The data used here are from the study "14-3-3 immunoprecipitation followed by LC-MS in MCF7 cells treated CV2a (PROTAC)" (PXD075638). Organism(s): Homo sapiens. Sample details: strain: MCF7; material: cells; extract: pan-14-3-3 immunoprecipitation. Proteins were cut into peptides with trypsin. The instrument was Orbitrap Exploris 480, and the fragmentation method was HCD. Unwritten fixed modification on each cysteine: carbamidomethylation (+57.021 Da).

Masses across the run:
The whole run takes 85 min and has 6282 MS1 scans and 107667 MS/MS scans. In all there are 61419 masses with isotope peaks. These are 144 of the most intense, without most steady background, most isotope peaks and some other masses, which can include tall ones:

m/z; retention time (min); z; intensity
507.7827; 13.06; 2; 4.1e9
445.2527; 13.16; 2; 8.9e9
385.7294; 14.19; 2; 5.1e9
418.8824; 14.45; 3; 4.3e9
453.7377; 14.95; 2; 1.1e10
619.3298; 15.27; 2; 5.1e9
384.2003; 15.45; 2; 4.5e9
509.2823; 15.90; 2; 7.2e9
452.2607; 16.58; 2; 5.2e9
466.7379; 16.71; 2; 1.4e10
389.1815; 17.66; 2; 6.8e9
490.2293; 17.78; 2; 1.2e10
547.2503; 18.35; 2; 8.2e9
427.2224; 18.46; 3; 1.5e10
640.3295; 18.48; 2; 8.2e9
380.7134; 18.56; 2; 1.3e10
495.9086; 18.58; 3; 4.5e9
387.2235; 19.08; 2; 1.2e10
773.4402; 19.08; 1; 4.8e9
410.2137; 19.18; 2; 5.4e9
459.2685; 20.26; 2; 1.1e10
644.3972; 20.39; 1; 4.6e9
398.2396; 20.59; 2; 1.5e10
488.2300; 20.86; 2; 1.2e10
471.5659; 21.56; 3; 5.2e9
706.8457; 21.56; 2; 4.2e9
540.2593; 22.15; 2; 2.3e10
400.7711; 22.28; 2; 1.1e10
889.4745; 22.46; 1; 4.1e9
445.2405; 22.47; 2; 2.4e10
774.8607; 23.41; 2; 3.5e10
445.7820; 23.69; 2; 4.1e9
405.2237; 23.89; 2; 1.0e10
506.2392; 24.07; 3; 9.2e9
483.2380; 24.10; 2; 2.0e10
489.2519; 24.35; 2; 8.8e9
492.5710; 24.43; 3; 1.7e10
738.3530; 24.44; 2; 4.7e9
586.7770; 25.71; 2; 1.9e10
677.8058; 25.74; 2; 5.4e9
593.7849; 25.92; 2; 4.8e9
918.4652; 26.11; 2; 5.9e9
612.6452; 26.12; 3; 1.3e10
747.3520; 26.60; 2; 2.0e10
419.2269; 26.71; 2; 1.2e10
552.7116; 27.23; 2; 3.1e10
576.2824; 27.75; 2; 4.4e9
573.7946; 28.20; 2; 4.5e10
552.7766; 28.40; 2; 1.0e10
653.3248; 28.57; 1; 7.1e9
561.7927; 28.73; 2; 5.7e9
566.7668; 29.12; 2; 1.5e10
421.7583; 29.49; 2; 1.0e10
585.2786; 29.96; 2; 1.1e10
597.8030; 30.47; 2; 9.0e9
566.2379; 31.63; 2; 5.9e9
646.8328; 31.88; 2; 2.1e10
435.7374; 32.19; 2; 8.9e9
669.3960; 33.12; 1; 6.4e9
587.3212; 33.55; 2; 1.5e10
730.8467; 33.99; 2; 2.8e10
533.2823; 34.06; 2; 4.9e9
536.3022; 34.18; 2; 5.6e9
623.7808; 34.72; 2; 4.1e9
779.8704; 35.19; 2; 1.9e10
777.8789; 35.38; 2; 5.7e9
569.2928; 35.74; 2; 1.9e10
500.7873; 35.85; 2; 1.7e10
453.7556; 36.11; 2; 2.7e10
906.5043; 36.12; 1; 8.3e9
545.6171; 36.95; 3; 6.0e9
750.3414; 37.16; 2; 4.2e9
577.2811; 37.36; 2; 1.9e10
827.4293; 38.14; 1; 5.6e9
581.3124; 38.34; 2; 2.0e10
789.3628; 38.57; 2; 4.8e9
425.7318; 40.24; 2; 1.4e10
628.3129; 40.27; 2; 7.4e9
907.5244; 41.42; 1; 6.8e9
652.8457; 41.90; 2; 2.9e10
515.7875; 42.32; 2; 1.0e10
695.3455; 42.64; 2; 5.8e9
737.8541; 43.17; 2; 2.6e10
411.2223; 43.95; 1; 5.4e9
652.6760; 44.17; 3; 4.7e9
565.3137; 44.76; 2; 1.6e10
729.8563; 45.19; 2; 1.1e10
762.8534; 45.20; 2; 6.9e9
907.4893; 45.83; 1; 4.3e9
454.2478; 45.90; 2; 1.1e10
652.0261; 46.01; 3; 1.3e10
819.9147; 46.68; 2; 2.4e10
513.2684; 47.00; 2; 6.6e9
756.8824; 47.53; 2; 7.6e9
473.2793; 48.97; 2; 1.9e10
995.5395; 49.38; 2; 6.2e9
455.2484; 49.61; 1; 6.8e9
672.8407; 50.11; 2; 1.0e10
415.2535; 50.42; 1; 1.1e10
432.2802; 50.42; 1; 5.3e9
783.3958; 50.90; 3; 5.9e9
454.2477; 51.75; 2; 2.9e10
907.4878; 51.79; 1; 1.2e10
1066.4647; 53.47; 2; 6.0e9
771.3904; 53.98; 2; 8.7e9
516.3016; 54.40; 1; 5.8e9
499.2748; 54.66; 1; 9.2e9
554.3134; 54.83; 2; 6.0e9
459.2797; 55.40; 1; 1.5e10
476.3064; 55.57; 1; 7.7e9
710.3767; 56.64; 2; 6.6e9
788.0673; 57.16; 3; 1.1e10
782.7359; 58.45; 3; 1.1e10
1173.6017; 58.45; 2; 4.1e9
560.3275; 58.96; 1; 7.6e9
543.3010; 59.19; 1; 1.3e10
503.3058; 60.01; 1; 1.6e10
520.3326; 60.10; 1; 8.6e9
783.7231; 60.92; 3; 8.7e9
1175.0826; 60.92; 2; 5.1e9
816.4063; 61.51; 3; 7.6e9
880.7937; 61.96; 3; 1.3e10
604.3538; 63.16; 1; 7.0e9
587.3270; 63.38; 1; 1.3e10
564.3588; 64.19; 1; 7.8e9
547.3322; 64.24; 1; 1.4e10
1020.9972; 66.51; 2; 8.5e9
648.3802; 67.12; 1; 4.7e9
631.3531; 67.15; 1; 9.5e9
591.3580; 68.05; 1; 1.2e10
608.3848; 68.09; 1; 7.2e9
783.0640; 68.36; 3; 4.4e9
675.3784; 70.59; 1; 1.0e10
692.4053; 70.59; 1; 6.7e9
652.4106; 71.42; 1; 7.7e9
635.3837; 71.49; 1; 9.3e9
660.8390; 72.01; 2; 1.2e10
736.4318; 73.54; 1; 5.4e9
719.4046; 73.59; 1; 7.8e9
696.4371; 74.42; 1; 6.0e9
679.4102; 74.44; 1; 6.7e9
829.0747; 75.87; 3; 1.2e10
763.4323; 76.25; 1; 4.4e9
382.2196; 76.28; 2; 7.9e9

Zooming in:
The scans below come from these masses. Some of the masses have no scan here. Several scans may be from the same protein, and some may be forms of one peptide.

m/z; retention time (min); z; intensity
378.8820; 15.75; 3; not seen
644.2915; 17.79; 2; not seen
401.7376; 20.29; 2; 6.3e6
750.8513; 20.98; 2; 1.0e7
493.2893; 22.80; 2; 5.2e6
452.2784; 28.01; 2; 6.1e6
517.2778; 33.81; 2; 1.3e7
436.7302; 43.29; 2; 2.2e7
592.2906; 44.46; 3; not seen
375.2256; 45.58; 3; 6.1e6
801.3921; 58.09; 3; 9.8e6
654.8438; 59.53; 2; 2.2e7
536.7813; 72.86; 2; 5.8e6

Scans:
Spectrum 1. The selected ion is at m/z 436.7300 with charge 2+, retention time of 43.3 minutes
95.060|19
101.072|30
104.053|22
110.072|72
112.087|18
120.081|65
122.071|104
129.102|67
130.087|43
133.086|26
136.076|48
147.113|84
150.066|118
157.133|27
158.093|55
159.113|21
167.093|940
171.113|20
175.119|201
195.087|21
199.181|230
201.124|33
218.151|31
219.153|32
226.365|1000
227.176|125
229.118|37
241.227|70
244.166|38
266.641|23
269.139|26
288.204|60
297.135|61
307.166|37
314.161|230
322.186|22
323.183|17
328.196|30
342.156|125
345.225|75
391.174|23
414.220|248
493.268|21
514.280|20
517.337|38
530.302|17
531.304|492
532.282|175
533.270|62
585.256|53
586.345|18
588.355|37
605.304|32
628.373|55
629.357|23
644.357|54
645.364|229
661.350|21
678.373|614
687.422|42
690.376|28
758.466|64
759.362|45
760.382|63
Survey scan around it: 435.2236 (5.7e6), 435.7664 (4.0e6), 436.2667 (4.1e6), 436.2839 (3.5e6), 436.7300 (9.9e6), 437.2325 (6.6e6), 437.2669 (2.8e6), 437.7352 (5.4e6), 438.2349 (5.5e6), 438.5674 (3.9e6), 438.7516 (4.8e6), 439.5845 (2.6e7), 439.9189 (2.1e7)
Likeliest peptide: LDNQNLR
Certainty: 65%
Source protein: Insulin receptor (INSR, P06213), if the peptide is right
Assigned peaks:
95.060|19 none
101.072|30 immonium Q
104.053|22 none
110.072|72 none
112.087|18 immonium R-NH3
120.081|65 none
122.071|104 none
129.102|67 none
130.087|43 none
133.086|26 none
136.076|48 none
147.113|84 none
150.066|118 none
157.133|27 none
158.093|55 y1-NH3
159.113|21 none
167.093|940 none
171.113|20 none
175.119|201 y1
195.087|21 none
199.181|230 none
201.124|33 a2
218.151|31 none
219.153|32 none
226.365|1000 none
227.176|125 none
229.118|37 b2
241.227|70 none
244.166|38 none
266.641|23 none
269.139|26 none
288.204|60 y2
297.135|61 none
307.166|37 none
314.161|230 y5-NH3^2
322.186|22 none
323.183|17 none
328.196|30 none
342.156|125 none
345.225|75 none
391.174|23 none
414.220|248 none
493.268|21 none
514.280|20 none
517.337|38 none
530.302|17 y4
531.304|492 none
532.282|175 none
533.270|62 none
585.256|53 b5
586.345|18 none
588.355|37 none
605.304|32 none
628.373|55 none
629.357|23 none
644.357|54 y5
645.364|229 none
661.350|21 none
678.373|614 none
687.422|42 none
690.376|28 none
758.466|64 none
759.362|45 y6
760.382|63 none

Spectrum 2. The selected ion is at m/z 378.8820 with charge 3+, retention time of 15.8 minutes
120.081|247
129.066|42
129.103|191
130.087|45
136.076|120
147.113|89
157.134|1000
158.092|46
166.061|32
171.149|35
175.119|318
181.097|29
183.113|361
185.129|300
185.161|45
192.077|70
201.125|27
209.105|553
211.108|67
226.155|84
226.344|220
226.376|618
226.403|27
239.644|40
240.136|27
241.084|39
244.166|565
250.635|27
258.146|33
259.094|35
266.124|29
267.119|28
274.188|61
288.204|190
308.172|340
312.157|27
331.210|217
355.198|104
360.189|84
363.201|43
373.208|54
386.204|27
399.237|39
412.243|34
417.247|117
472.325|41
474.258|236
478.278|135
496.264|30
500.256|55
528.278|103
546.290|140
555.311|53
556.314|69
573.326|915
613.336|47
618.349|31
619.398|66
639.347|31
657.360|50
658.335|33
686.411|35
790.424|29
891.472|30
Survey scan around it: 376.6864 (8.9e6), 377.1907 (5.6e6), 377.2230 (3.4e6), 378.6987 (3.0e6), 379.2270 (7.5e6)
Likeliest peptide: KPTATGTFGVR
Certainty: 99%
Source protein: Rho GTPase-activating protein 21 (ARHGAP21, Q5T5U3)
Assigned peaks:
120.081|247 immonium F
129.066|42 none
129.103|191 none
130.087|45 none
136.076|120 none
147.113|89 none
157.134|1000 none
158.092|46 y1-NH3
166.061|32 none
171.149|35 none
175.119|318 y1
181.097|29 none
183.113|361 none
185.129|300 none
185.161|45 none
192.077|70 none
201.125|27 none
209.105|553 none
211.108|67 none
226.155|84 b2
226.344|220 none
226.376|618 none
226.403|27 none
239.644|40 y4^2
240.136|27 none
241.084|39 none
244.166|565 none
250.635|27 none
258.146|33 none
259.094|35 none
266.124|29 none
267.119|28 none
274.188|61 y2
288.204|190 none
308.172|340 none
312.157|27 none
331.210|217 y3
355.198|104 none
360.189|84 none
363.201|43 none
373.208|54 precursor-NH3^3
386.204|27 none
399.237|39 none
412.243|34 none
417.247|117 none
472.325|41 none
474.258|236 none
478.278|135 y4
496.264|30 none
500.256|55 none
528.278|103 none
546.290|140 none
555.311|53 none
556.314|69 b6
573.326|915 none
613.336|47 none
618.349|31 none
619.398|66 none
639.347|31 b7-H2O
657.360|50 b7
658.335|33 none
686.411|35 none
790.424|29 y8-H2O
891.472|30 y9-H2O

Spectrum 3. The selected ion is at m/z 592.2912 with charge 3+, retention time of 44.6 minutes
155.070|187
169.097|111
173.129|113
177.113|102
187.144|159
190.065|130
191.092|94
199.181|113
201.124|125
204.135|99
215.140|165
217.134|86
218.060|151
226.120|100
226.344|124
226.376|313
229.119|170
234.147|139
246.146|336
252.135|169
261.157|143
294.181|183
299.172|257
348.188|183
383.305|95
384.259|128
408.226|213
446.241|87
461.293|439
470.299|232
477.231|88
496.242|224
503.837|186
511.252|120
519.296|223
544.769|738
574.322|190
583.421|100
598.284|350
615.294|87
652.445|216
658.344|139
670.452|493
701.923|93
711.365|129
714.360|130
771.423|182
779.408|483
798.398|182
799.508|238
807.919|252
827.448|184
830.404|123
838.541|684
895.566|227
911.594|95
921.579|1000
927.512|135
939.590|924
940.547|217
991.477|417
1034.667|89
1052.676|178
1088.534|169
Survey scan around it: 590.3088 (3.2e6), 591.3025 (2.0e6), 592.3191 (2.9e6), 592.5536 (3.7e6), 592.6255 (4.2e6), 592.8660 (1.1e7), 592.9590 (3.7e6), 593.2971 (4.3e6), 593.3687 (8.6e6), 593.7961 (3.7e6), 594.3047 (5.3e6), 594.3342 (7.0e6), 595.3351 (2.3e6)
Likeliest peptide: CGPVRPYFSLSYSGGK
Certainty: 99%
Source protein: Zinc finger protein RFP (TRIM27, P14373)
Assigned peaks:
155.070|187 none
169.097|111 none
173.129|113 none
177.113|102 none
187.144|159 none
190.065|130 a2
191.092|94 none
199.181|113 none
201.124|125 none
204.135|99 y2
215.140|165 none
217.134|86 none
218.060|151 b2
226.120|100 none
226.344|124 none
226.376|313 none
229.119|170 none
234.147|139 none
246.146|336 none
252.135|169 none
261.157|143 y3
294.181|183 none
299.172|257 none
348.188|183 y4
383.305|95 none
384.259|128 none
408.226|213 none
446.241|87 none
461.293|439 none
470.299|232 none
477.231|88 none
496.242|224 none
503.837|186 none
511.252|120 y5
519.296|223 none
544.769|738 none
574.322|190 none
583.421|100 none
598.284|350 y6
615.294|87 none
652.445|216 none
658.344|139 none
670.452|493 none
701.923|93 none
711.365|129 y7
714.360|130 none
771.423|182 none
779.408|483 y14^2
798.398|182 y8
799.508|238 none
807.919|252 y15^2
827.448|184 none
830.404|123 b7
838.541|684 none
895.566|227 none
911.594|95 none
921.579|1000 none
927.512|135 none
939.590|924 none
940.547|217 none
991.477|417 none
1034.667|89 none
1052.676|178 none
1088.534|169 none

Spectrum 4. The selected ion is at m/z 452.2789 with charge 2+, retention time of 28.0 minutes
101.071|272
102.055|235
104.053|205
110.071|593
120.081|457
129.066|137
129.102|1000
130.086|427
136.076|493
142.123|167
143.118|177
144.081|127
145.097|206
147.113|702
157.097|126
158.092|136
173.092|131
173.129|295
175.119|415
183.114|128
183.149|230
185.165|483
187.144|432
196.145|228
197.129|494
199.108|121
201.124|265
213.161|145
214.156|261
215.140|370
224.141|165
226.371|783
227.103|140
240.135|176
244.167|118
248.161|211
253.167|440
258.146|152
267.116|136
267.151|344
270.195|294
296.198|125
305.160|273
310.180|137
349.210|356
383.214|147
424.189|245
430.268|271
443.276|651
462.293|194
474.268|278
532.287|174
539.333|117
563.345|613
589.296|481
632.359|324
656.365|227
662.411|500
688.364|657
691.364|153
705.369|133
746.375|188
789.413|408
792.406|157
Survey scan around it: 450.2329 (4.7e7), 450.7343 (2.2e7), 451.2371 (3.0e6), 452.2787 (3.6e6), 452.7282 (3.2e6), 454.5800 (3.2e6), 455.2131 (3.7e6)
Likeliest peptide: QLVTITTK
Certainty: 99%
Source protein: ARF GTPase-activating protein GIT2 (GIT2, Q14161)
Assigned peaks:
101.071|272 a1
102.055|235 none
104.053|205 none
110.071|593 none
120.081|457 none
129.066|137 none
129.102|1000 y1-H2O
130.086|427 y1-NH3
136.076|493 none
142.123|167 none
143.118|177 none
144.081|127 none
145.097|206 none
147.113|702 y1
157.097|126 none
158.092|136 none
173.092|131 none
173.129|295 none
175.119|415 none
183.114|128 none
183.149|230 none
185.165|483 none
187.144|432 none
196.145|228 none
197.129|494 none
199.108|121 none
201.124|265 none
213.161|145 none
214.156|261 a2
215.140|370 none
224.141|165 b2-H2O
226.371|783 none
227.103|140 none
240.135|176 none
244.167|118 none
248.161|211 y2
253.167|440 none
258.146|152 none
267.116|136 none
267.151|344 none
270.195|294 none
296.198|125 none
305.160|273 none
310.180|137 none
349.210|356 y3
383.214|147 none
424.189|245 none
430.268|271 none
443.276|651 precursor-H2O^2
462.293|194 y4
474.268|278 none
532.287|174 none
539.333|117 none
563.345|613 y5
589.296|481 none
632.359|324 none
656.365|227 none
662.411|500 y6
688.364|657 none
691.364|153 none
705.369|133 none
746.375|188 none
789.413|408 none
792.406|157 none

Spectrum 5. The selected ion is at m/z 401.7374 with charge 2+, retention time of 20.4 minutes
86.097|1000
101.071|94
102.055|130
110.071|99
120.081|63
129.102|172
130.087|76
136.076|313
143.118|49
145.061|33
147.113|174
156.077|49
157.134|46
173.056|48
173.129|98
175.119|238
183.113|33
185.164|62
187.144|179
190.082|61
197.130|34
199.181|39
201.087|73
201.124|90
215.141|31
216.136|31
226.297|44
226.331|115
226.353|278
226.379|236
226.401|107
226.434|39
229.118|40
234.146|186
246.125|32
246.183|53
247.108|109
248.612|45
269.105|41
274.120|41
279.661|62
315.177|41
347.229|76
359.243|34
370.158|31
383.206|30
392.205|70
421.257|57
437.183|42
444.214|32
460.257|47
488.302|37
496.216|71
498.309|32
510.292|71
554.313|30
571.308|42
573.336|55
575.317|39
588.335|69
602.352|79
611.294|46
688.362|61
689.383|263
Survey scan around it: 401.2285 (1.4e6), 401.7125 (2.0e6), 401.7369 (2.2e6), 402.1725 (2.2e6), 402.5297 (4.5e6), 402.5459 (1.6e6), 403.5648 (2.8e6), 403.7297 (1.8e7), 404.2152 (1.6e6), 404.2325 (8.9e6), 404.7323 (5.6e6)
Likeliest peptide: LSNLEVK
Certainty: 70%
Source protein: SH3 domain-binding protein 4 (SH3BP4, Q9P0V3) (or a close relative), if the peptide is right
Assigned peaks:
86.097|1000 immonium L/I
101.071|94 none
102.055|130 immonium E
110.071|99 none
120.081|63 none
129.102|172 y1-H2O
130.087|76 y1-NH3
136.076|313 none
143.118|49 none
145.061|33 none
147.113|174 y1
156.077|49 none
157.134|46 none
173.056|48 none
173.129|98 a2
175.119|238 none
183.113|33 b2-H2O
185.164|62 none
187.144|179 none
190.082|61 none
197.130|34 none
199.181|39 none
201.087|73 none
201.124|90 b2
215.141|31 none
216.136|31 none
226.297|44 none
226.331|115 none
226.353|278 none
226.379|236 none
226.401|107 none
226.434|39 none
229.118|40 none
234.146|186 none
246.125|32 none
246.183|53 y2
247.108|109 none
248.612|45 none
269.105|41 none
274.120|41 none
279.661|62 none
315.177|41 none
347.229|76 none
359.243|34 none
370.158|31 none
383.206|30 none
392.205|70 none
421.257|57 none
437.183|42 none
444.214|32 none
460.257|47 none
488.302|37 none
496.216|71 none
498.309|32 none
510.292|71 none
554.313|30 none
571.308|42 none
573.336|55 none
575.317|39 none
588.335|69 none
602.352|79 y5
611.294|46 none
688.362|61 none
689.383|263 y6

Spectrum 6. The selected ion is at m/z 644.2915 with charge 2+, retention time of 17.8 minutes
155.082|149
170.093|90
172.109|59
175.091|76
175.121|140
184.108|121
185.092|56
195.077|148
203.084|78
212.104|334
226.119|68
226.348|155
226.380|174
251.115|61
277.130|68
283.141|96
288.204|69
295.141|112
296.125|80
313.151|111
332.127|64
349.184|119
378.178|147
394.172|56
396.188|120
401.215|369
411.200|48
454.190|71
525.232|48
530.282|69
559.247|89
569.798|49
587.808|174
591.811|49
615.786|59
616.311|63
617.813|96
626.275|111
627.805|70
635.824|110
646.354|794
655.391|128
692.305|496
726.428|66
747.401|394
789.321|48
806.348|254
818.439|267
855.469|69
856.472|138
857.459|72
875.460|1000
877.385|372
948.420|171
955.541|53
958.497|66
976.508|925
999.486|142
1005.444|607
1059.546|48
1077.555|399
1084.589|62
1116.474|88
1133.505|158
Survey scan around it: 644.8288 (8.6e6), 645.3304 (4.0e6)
Likeliest peptide: GPQGAANPMDSSR
Certainty: 99%
Source protein: Uncharacterized protein C6orf141 (C6orf141, Q5SZD1)
Assigned peaks:
155.082|149 b2
170.093|90 none
172.109|59 none
175.091|76 none
175.121|140 y1
184.108|121 none
185.092|56 none
195.077|148 none
203.084|78 none
212.104|334 none
226.119|68 none
226.348|155 none
226.380|174 none
251.115|61 none
277.130|68 none
283.141|96 b3
288.204|69 none
295.141|112 none
296.125|80 none
313.151|111 none
332.127|64 none
349.184|119 y3
378.178|147 none
394.172|56 b5-NH3
396.188|120 none
401.215|369 none
411.200|48 b5
454.190|71 none
525.232|48 none
530.282|69 none
559.247|89 none
569.798|49 none
587.808|174 none
591.811|49 none
615.786|59 y12^2
616.311|63 none
617.813|96 none
626.275|111 none
627.805|70 none
635.824|110 none
646.354|794 none
655.391|128 none
692.305|496 y6
726.428|66 none
747.401|394 none
789.321|48 y7-NH3
806.348|254 y7
818.439|267 none
855.469|69 none
856.472|138 none
857.459|72 none
875.460|1000 none
877.385|372 y8
948.420|171 y9
955.541|53 none
958.497|66 none
976.508|925 none
999.486|142 none
1005.444|607 y10
1059.546|48 none
1077.555|399 none
1084.589|62 none
1116.474|88 y11-NH3
1133.505|158 y11

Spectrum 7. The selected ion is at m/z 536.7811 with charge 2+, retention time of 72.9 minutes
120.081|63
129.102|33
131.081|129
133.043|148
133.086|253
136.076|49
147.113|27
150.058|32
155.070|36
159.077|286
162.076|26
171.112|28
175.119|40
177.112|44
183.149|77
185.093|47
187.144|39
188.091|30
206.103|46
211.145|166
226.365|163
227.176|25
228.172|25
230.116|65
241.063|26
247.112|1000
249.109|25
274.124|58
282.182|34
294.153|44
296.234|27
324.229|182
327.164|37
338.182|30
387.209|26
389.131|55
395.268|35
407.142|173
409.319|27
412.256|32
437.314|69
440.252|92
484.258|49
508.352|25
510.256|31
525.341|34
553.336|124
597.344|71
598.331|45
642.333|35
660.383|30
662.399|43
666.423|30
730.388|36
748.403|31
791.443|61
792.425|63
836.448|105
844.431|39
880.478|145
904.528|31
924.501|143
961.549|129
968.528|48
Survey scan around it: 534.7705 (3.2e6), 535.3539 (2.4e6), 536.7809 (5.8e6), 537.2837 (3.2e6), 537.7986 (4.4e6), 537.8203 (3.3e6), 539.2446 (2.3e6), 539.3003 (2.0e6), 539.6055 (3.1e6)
Likeliest peptide: SAAPLIICPM
Certainty: 99%
Source protein: Zinc finger protein RFP (TRIM27, P14373)
Assigned peaks:
120.081|63 none
129.102|33 none
131.081|129 a2
133.043|148 immonium C(cam)
133.086|253 none
136.076|49 none
147.113|27 none
150.058|32 y1
155.070|36 none
159.077|286 b2
162.076|26 none
171.112|28 none
175.119|40 none
177.112|44 none
183.149|77 none
185.093|47 none
187.144|39 none
188.091|30 none
206.103|46 none
211.145|166 none
226.365|163 none
227.176|25 none
228.172|25 none
230.116|65 b3
241.063|26 none
247.112|1000 y2
249.109|25 none
274.124|58 none
282.182|34 internal APL
294.153|44 none
296.234|27 none
324.229|182 internal PLI
327.164|37 b4
338.182|30 none
387.209|26 internal IIC
389.131|55 y3-H2O
395.268|35 internal APLI
407.142|173 y3
409.319|27 none
412.256|32 a5
437.314|69 internal PLII
440.252|92 b5
484.258|49 internal IICP
508.352|25 none
510.256|31 none
525.341|34 a6
553.336|124 b6
597.344|71 internal PLIIC
598.331|45 none
642.333|35 none
660.383|30 none
662.399|43 none
666.423|30 b7
730.388|36 none
748.403|31 none
791.443|61 none
792.425|63 none
836.448|105 none
844.431|39 none
880.478|145 none
904.528|31 none
924.501|143 none
961.549|129 none
968.528|48 none

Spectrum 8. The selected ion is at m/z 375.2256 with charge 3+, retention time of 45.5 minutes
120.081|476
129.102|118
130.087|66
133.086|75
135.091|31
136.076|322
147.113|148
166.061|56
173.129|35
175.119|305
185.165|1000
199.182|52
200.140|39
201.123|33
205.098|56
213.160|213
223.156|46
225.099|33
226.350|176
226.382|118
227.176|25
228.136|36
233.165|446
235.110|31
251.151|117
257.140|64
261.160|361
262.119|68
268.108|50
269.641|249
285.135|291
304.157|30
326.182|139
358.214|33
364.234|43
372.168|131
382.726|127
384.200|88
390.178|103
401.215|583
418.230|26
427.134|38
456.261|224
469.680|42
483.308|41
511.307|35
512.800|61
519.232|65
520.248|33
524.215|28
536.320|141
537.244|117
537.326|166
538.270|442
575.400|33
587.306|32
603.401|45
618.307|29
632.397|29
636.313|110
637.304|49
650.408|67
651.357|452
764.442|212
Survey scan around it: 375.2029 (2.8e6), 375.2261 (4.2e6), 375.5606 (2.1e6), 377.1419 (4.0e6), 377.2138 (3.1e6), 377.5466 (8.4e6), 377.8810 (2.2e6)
Likeliest peptide: VLFLLHPER
Certainty: 99%
Source protein: Uncharacterized protein C6orf141 (C6orf141, Q5SZD1)
Assigned peaks:
120.081|476 immonium F
129.102|118 none
130.087|66 none
133.086|75 none
135.091|31 none
136.076|322 none
147.113|148 none
166.061|56 none
173.129|35 none
175.119|305 y1
185.165|1000 a2
199.182|52 internal LL-CO
200.140|39 none
201.123|33 none
205.098|56 none
213.160|213 b2
223.156|46 internal LH-CO
225.099|33 none
226.350|176 none
226.382|118 none
227.176|25 internal LL
228.136|36 none
233.165|446 internal LF-CO
235.110|31 none
251.151|117 internal LH
257.140|64 none
261.160|361 internal LF
262.119|68 none
268.108|50 none
269.641|249 y4^2
285.135|291 none
304.157|30 y2
326.182|139 y5^2
358.214|33 none
364.234|43 internal LLH
372.168|131 none
382.726|127 y6^2
384.200|88 none
390.178|103 none
401.215|583 y3
418.230|26 none
427.134|38 none
456.261|224 y7^2
469.680|42 none
483.308|41 none
511.307|35 internal FLLH
512.800|61 y8^2
519.232|65 none
520.248|33 none
524.215|28 none
536.320|141 none
537.244|117 none
537.326|166 none
538.270|442 y4
575.400|33 none
587.306|32 none
603.401|45 none
618.307|29 none
632.397|29 none
636.313|110 none
637.304|49 none
650.408|67 none
651.357|452 y5
764.442|212 y6

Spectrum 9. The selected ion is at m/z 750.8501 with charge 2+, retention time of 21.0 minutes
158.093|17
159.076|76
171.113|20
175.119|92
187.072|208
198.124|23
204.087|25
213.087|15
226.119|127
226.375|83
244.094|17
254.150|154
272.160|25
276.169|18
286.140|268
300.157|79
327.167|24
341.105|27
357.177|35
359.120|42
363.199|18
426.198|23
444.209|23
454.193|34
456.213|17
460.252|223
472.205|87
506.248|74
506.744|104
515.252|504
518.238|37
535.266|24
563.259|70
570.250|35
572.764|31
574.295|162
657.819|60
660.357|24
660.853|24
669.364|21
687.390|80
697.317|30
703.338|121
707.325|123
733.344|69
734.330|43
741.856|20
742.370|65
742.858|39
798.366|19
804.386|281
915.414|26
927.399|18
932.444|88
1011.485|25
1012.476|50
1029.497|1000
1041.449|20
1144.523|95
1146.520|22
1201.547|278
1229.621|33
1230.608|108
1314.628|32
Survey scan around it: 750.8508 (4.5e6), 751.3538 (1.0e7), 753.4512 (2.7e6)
Likeliest peptide: GEIGDPQTENPSTR
Certainty: 99%
Source protein: Rho GTPase-activating protein 21 (ARHGAP21, Q5T5U3)
Assigned peaks:
158.093|17 y1-NH3
159.076|76 a2
171.113|20 internal IG
175.119|92 y1
187.072|208 b2
198.124|23 internal PQ-CO
204.087|25 none
213.087|15 internal DP
226.119|127 internal PQ
226.375|83 none
244.094|17 internal EN
254.150|154 none
272.160|25 a3
276.169|18 y2
286.140|268 internal IGD
300.157|79 b3
327.167|24 internal PQT
341.105|27 none
357.177|35 b4
359.120|42 none
363.199|18 y3
426.198|23 none
444.209|23 a5
454.193|34 b5-H2O
456.213|17 internal PQTE
460.252|223 y4
472.205|87 b5
506.248|74 y9-H2O^2
506.744|104 y9-NH3^2
515.252|504 y9^2
518.238|37 none
535.266|24 none
563.259|70 none
570.250|35 internal PQTEN
572.764|31 y10^2
574.295|162 y5
657.819|60 y12^2
660.357|24 none
660.853|24 none
669.364|21 none
687.390|80 none
697.317|30 b7
703.338|121 y6
707.325|123 none
733.344|69 none
734.330|43 none
741.856|20 none
742.370|65 none
742.858|39 none
798.366|19 b8
804.386|281 y7
915.414|26 y8-NH3
927.399|18 b9
932.444|88 y8
1011.485|25 y9-H2O
1012.476|50 y9-NH3
1029.497|1000 y9
1041.449|20 b10
1144.523|95 y10
1146.520|22 none
1201.547|278 y11
1229.621|33 none
1230.608|108 none
1314.628|32 y12

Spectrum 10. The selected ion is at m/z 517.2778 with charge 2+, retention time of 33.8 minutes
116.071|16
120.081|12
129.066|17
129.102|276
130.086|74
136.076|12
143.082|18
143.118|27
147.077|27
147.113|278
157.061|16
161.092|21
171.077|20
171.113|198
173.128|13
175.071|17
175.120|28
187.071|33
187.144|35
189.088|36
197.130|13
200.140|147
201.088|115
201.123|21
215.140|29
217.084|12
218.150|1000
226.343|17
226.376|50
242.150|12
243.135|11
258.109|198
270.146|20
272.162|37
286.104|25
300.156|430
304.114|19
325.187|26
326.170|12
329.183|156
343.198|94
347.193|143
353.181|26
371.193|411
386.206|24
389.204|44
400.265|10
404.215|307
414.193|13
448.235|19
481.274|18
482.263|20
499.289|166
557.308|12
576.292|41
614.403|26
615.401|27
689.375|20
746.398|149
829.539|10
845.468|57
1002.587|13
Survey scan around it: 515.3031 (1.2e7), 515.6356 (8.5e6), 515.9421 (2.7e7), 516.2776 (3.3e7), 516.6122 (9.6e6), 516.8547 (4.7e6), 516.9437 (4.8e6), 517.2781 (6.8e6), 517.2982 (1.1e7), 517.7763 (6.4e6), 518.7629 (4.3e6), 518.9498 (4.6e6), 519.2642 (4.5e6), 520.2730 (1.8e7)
Likeliest peptide: STVGLQCLR
Certainty: 90%
Source protein: SH3 domain-binding protein 4 (SH3BP4, Q9P0V3)
Assigned peaks:
116.071|16 none
120.081|12 none
129.066|17 none
129.102|276 none
130.086|74 none
136.076|12 none
143.082|18 none
143.118|27 none
147.077|27 none
147.113|278 none
157.061|16 none
161.092|21 a2
171.077|20 b2-H2O
171.113|198 none
173.128|13 none
175.071|17 none
175.120|28 y1
187.071|33 none
187.144|35 none
189.088|36 b2
197.130|13 none
200.140|147 none
201.088|115 none
201.123|21 none
215.140|29 none
217.084|12 none
218.150|1000 none
226.343|17 none
226.376|50 none
242.150|12 none
243.135|11 none
258.109|198 none
270.146|20 b3-H2O
272.162|37 none
286.104|25 none
300.156|430 none
304.114|19 none
325.187|26 none
326.170|12 none
329.183|156 none
343.198|94 none
347.193|143 none
353.181|26 none
371.193|411 none
386.206|24 none
389.204|44 none
400.265|10 none
404.215|307 none
414.193|13 none
448.235|19 y3
481.274|18 none
482.263|20 none
499.289|166 none
557.308|12 none
576.292|41 y4
614.403|26 none
615.401|27 none
689.375|20 y5
746.398|149 y6
829.539|10 none
845.468|57 y7
1002.587|13 none

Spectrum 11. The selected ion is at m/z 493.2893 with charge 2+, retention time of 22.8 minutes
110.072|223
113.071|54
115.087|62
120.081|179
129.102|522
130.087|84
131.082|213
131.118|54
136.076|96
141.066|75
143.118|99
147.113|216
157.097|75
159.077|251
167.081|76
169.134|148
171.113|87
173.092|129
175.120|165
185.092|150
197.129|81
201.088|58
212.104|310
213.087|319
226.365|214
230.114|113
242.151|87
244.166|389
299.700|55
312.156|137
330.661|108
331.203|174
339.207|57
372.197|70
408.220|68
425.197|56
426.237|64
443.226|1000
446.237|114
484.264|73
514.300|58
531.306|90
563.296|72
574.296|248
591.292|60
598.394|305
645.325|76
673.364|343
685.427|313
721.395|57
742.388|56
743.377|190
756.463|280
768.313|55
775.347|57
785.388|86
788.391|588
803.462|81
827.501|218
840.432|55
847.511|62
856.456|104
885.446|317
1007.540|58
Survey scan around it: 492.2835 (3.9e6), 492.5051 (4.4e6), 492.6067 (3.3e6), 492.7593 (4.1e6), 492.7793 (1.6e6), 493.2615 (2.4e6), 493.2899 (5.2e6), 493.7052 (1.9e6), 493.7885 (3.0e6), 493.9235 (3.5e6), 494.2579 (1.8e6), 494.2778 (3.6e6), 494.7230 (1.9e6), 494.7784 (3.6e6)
Likeliest peptide: ASAASPAVALK
Certainty: 99%
Source protein: Ligand of Numb protein X 2 (LNX2, Q8N448)
Assigned peaks:
110.072|223 none
113.071|54 none
115.087|62 none
120.081|179 none
129.102|522 y1-H2O
130.087|84 y1-NH3
131.082|213 a2
131.118|54 none
136.076|96 none
141.066|75 b2-H2O
143.118|99 none
147.113|216 y1
157.097|75 none
159.077|251 b2
167.081|76 none
169.134|148 none
171.113|87 none
173.092|129 none
175.120|165 none
185.092|150 none
197.129|81 none
201.088|58 none
212.104|310 b3-H2O
213.087|319 none
226.365|214 none
230.114|113 b3
242.151|87 internal AVA
244.166|389 none
299.700|55 y6^2
312.156|137 none
330.661|108 none
331.203|174 none
339.207|57 none
372.197|70 none
408.220|68 none
425.197|56 none
426.237|64 none
443.226|1000 none
446.237|114 none
484.264|73 none
514.300|58 none
531.306|90 none
563.296|72 none
574.296|248 none
591.292|60 none
598.394|305 y6
645.325|76 none
673.364|343 none
685.427|313 y7
721.395|57 none
742.388|56 none
743.377|190 none
756.463|280 y8
768.313|55 none
775.347|57 none
785.388|86 none
788.391|588 none
803.462|81 none
827.501|218 y9
840.432|55 none
847.511|62 none
856.456|104 none
885.446|317 none
1007.540|58 none
Probable co-eluting peptide: VPDVQDGVR (2+), giving y1 175.12, b2 197.13, b3 312.16, y4 446.24, y5 574.30, y6 673.36, y7 788.39, y8 885.45

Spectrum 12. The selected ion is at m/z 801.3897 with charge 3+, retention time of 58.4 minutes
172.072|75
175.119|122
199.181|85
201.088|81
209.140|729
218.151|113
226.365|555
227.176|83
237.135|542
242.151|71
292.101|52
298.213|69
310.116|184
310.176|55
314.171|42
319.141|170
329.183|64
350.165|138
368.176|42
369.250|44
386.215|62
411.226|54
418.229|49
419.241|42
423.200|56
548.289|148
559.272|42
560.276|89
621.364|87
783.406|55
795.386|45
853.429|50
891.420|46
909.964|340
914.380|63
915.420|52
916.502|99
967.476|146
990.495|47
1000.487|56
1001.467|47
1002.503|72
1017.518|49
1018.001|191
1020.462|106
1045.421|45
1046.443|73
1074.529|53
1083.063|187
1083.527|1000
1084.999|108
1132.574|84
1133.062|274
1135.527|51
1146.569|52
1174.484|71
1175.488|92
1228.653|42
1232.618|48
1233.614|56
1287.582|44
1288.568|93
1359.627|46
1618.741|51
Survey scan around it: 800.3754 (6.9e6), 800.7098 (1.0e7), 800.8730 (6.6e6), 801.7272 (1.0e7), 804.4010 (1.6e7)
Likeliest peptide: GDHLFALLSSETHQ(deam)EDPITYK
Certainty: 45%
Source protein: Helicase MOV-10 (MOV10, Q9HCE1), if the peptide is right
Assigned peaks:
172.072|75 none
175.119|122 none
199.181|85 none
201.088|81 none
209.140|729 none
218.151|113 none
226.365|555 none
227.176|83 none
237.135|542 none
242.151|71 none
292.101|52 b3-H2O
298.213|69 none
310.116|184 b3
310.176|55 y2
314.171|42 none
319.141|170 none
329.183|64 none
350.165|138 none
368.176|42 none
369.250|44 none
386.215|62 none
411.226|54 y3
418.229|49 none
419.241|42 none
423.200|56 b4
548.289|148 none
559.272|42 none
560.276|89 none
621.364|87 y5
783.406|55 none
795.386|45 precursor-H2O^3
853.429|50 none
891.420|46 b16^2
909.964|340 none
914.380|63 none
915.420|52 none
916.502|99 none
967.476|146 none
990.495|47 y17^2
1000.487|56 none
1001.467|47 none
1002.503|72 none
1017.518|49 none
1018.001|191 none
1020.462|106 none
1045.421|45 none
1046.443|73 none
1074.529|53 none
1083.063|187 none
1083.527|1000 none
1084.999|108 none
1132.574|84 none
1133.062|274 none
1135.527|51 none
1146.569|52 none
1174.484|71 none
1175.488|92 none
1228.653|42 none
1232.618|48 none
1233.614|56 none
1287.582|44 none
1288.568|93 none
1359.627|46 none
1618.741|51 none

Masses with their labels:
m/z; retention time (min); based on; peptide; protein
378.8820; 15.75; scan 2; KPTATGTFGVR; ARHGAP21
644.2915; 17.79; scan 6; GPQGAANPMDSSR; C6orf141
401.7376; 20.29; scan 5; LSNLEVK (uncertain); SH3BP4 (or a close relative), if the peptide is right
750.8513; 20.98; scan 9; GEIGDPQTENPSTR; ARHGAP21
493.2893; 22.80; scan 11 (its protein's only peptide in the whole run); ASAASPAVALK; LNX2 (rests on one peptide)
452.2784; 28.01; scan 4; QLVTITTK; GIT2
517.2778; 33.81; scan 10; STVGLQCLR; SH3BP4
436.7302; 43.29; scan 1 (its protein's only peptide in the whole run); LDNQNLR (uncertain); INSR, if the peptide is right (rests on one peptide)
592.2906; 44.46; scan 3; CGPVRPYFSLSYSGGK; TRIM27
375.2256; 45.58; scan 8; VLFLLHPER; C6orf141
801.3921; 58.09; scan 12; GDHLFALLSSETHQ(deam)EDPITYK (only a guess); MOV10, if the peptide is right
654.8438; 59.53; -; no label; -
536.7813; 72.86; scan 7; SAAPLIICPM; TRIM27

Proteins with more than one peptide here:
- Scans 2 and 9: 2 peptides of Rho GTPase-activating protein 21 (ARHGAP21, Q5T5U3). These scans cover residues 1138-1148 and 1868-1881 of its 1958 residues.
- Scans 3 and 7: 2 peptides of Zinc finger protein RFP (TRIM27, P14373). These scans cover residues 467-492 of its 513 residues.
- Scans 6 and 8: 2 peptides of Uncharacterized protein C6orf141 (C6orf141, Q5SZD1). These scans cover residues 12-24 and 89-97 of its 244 residues.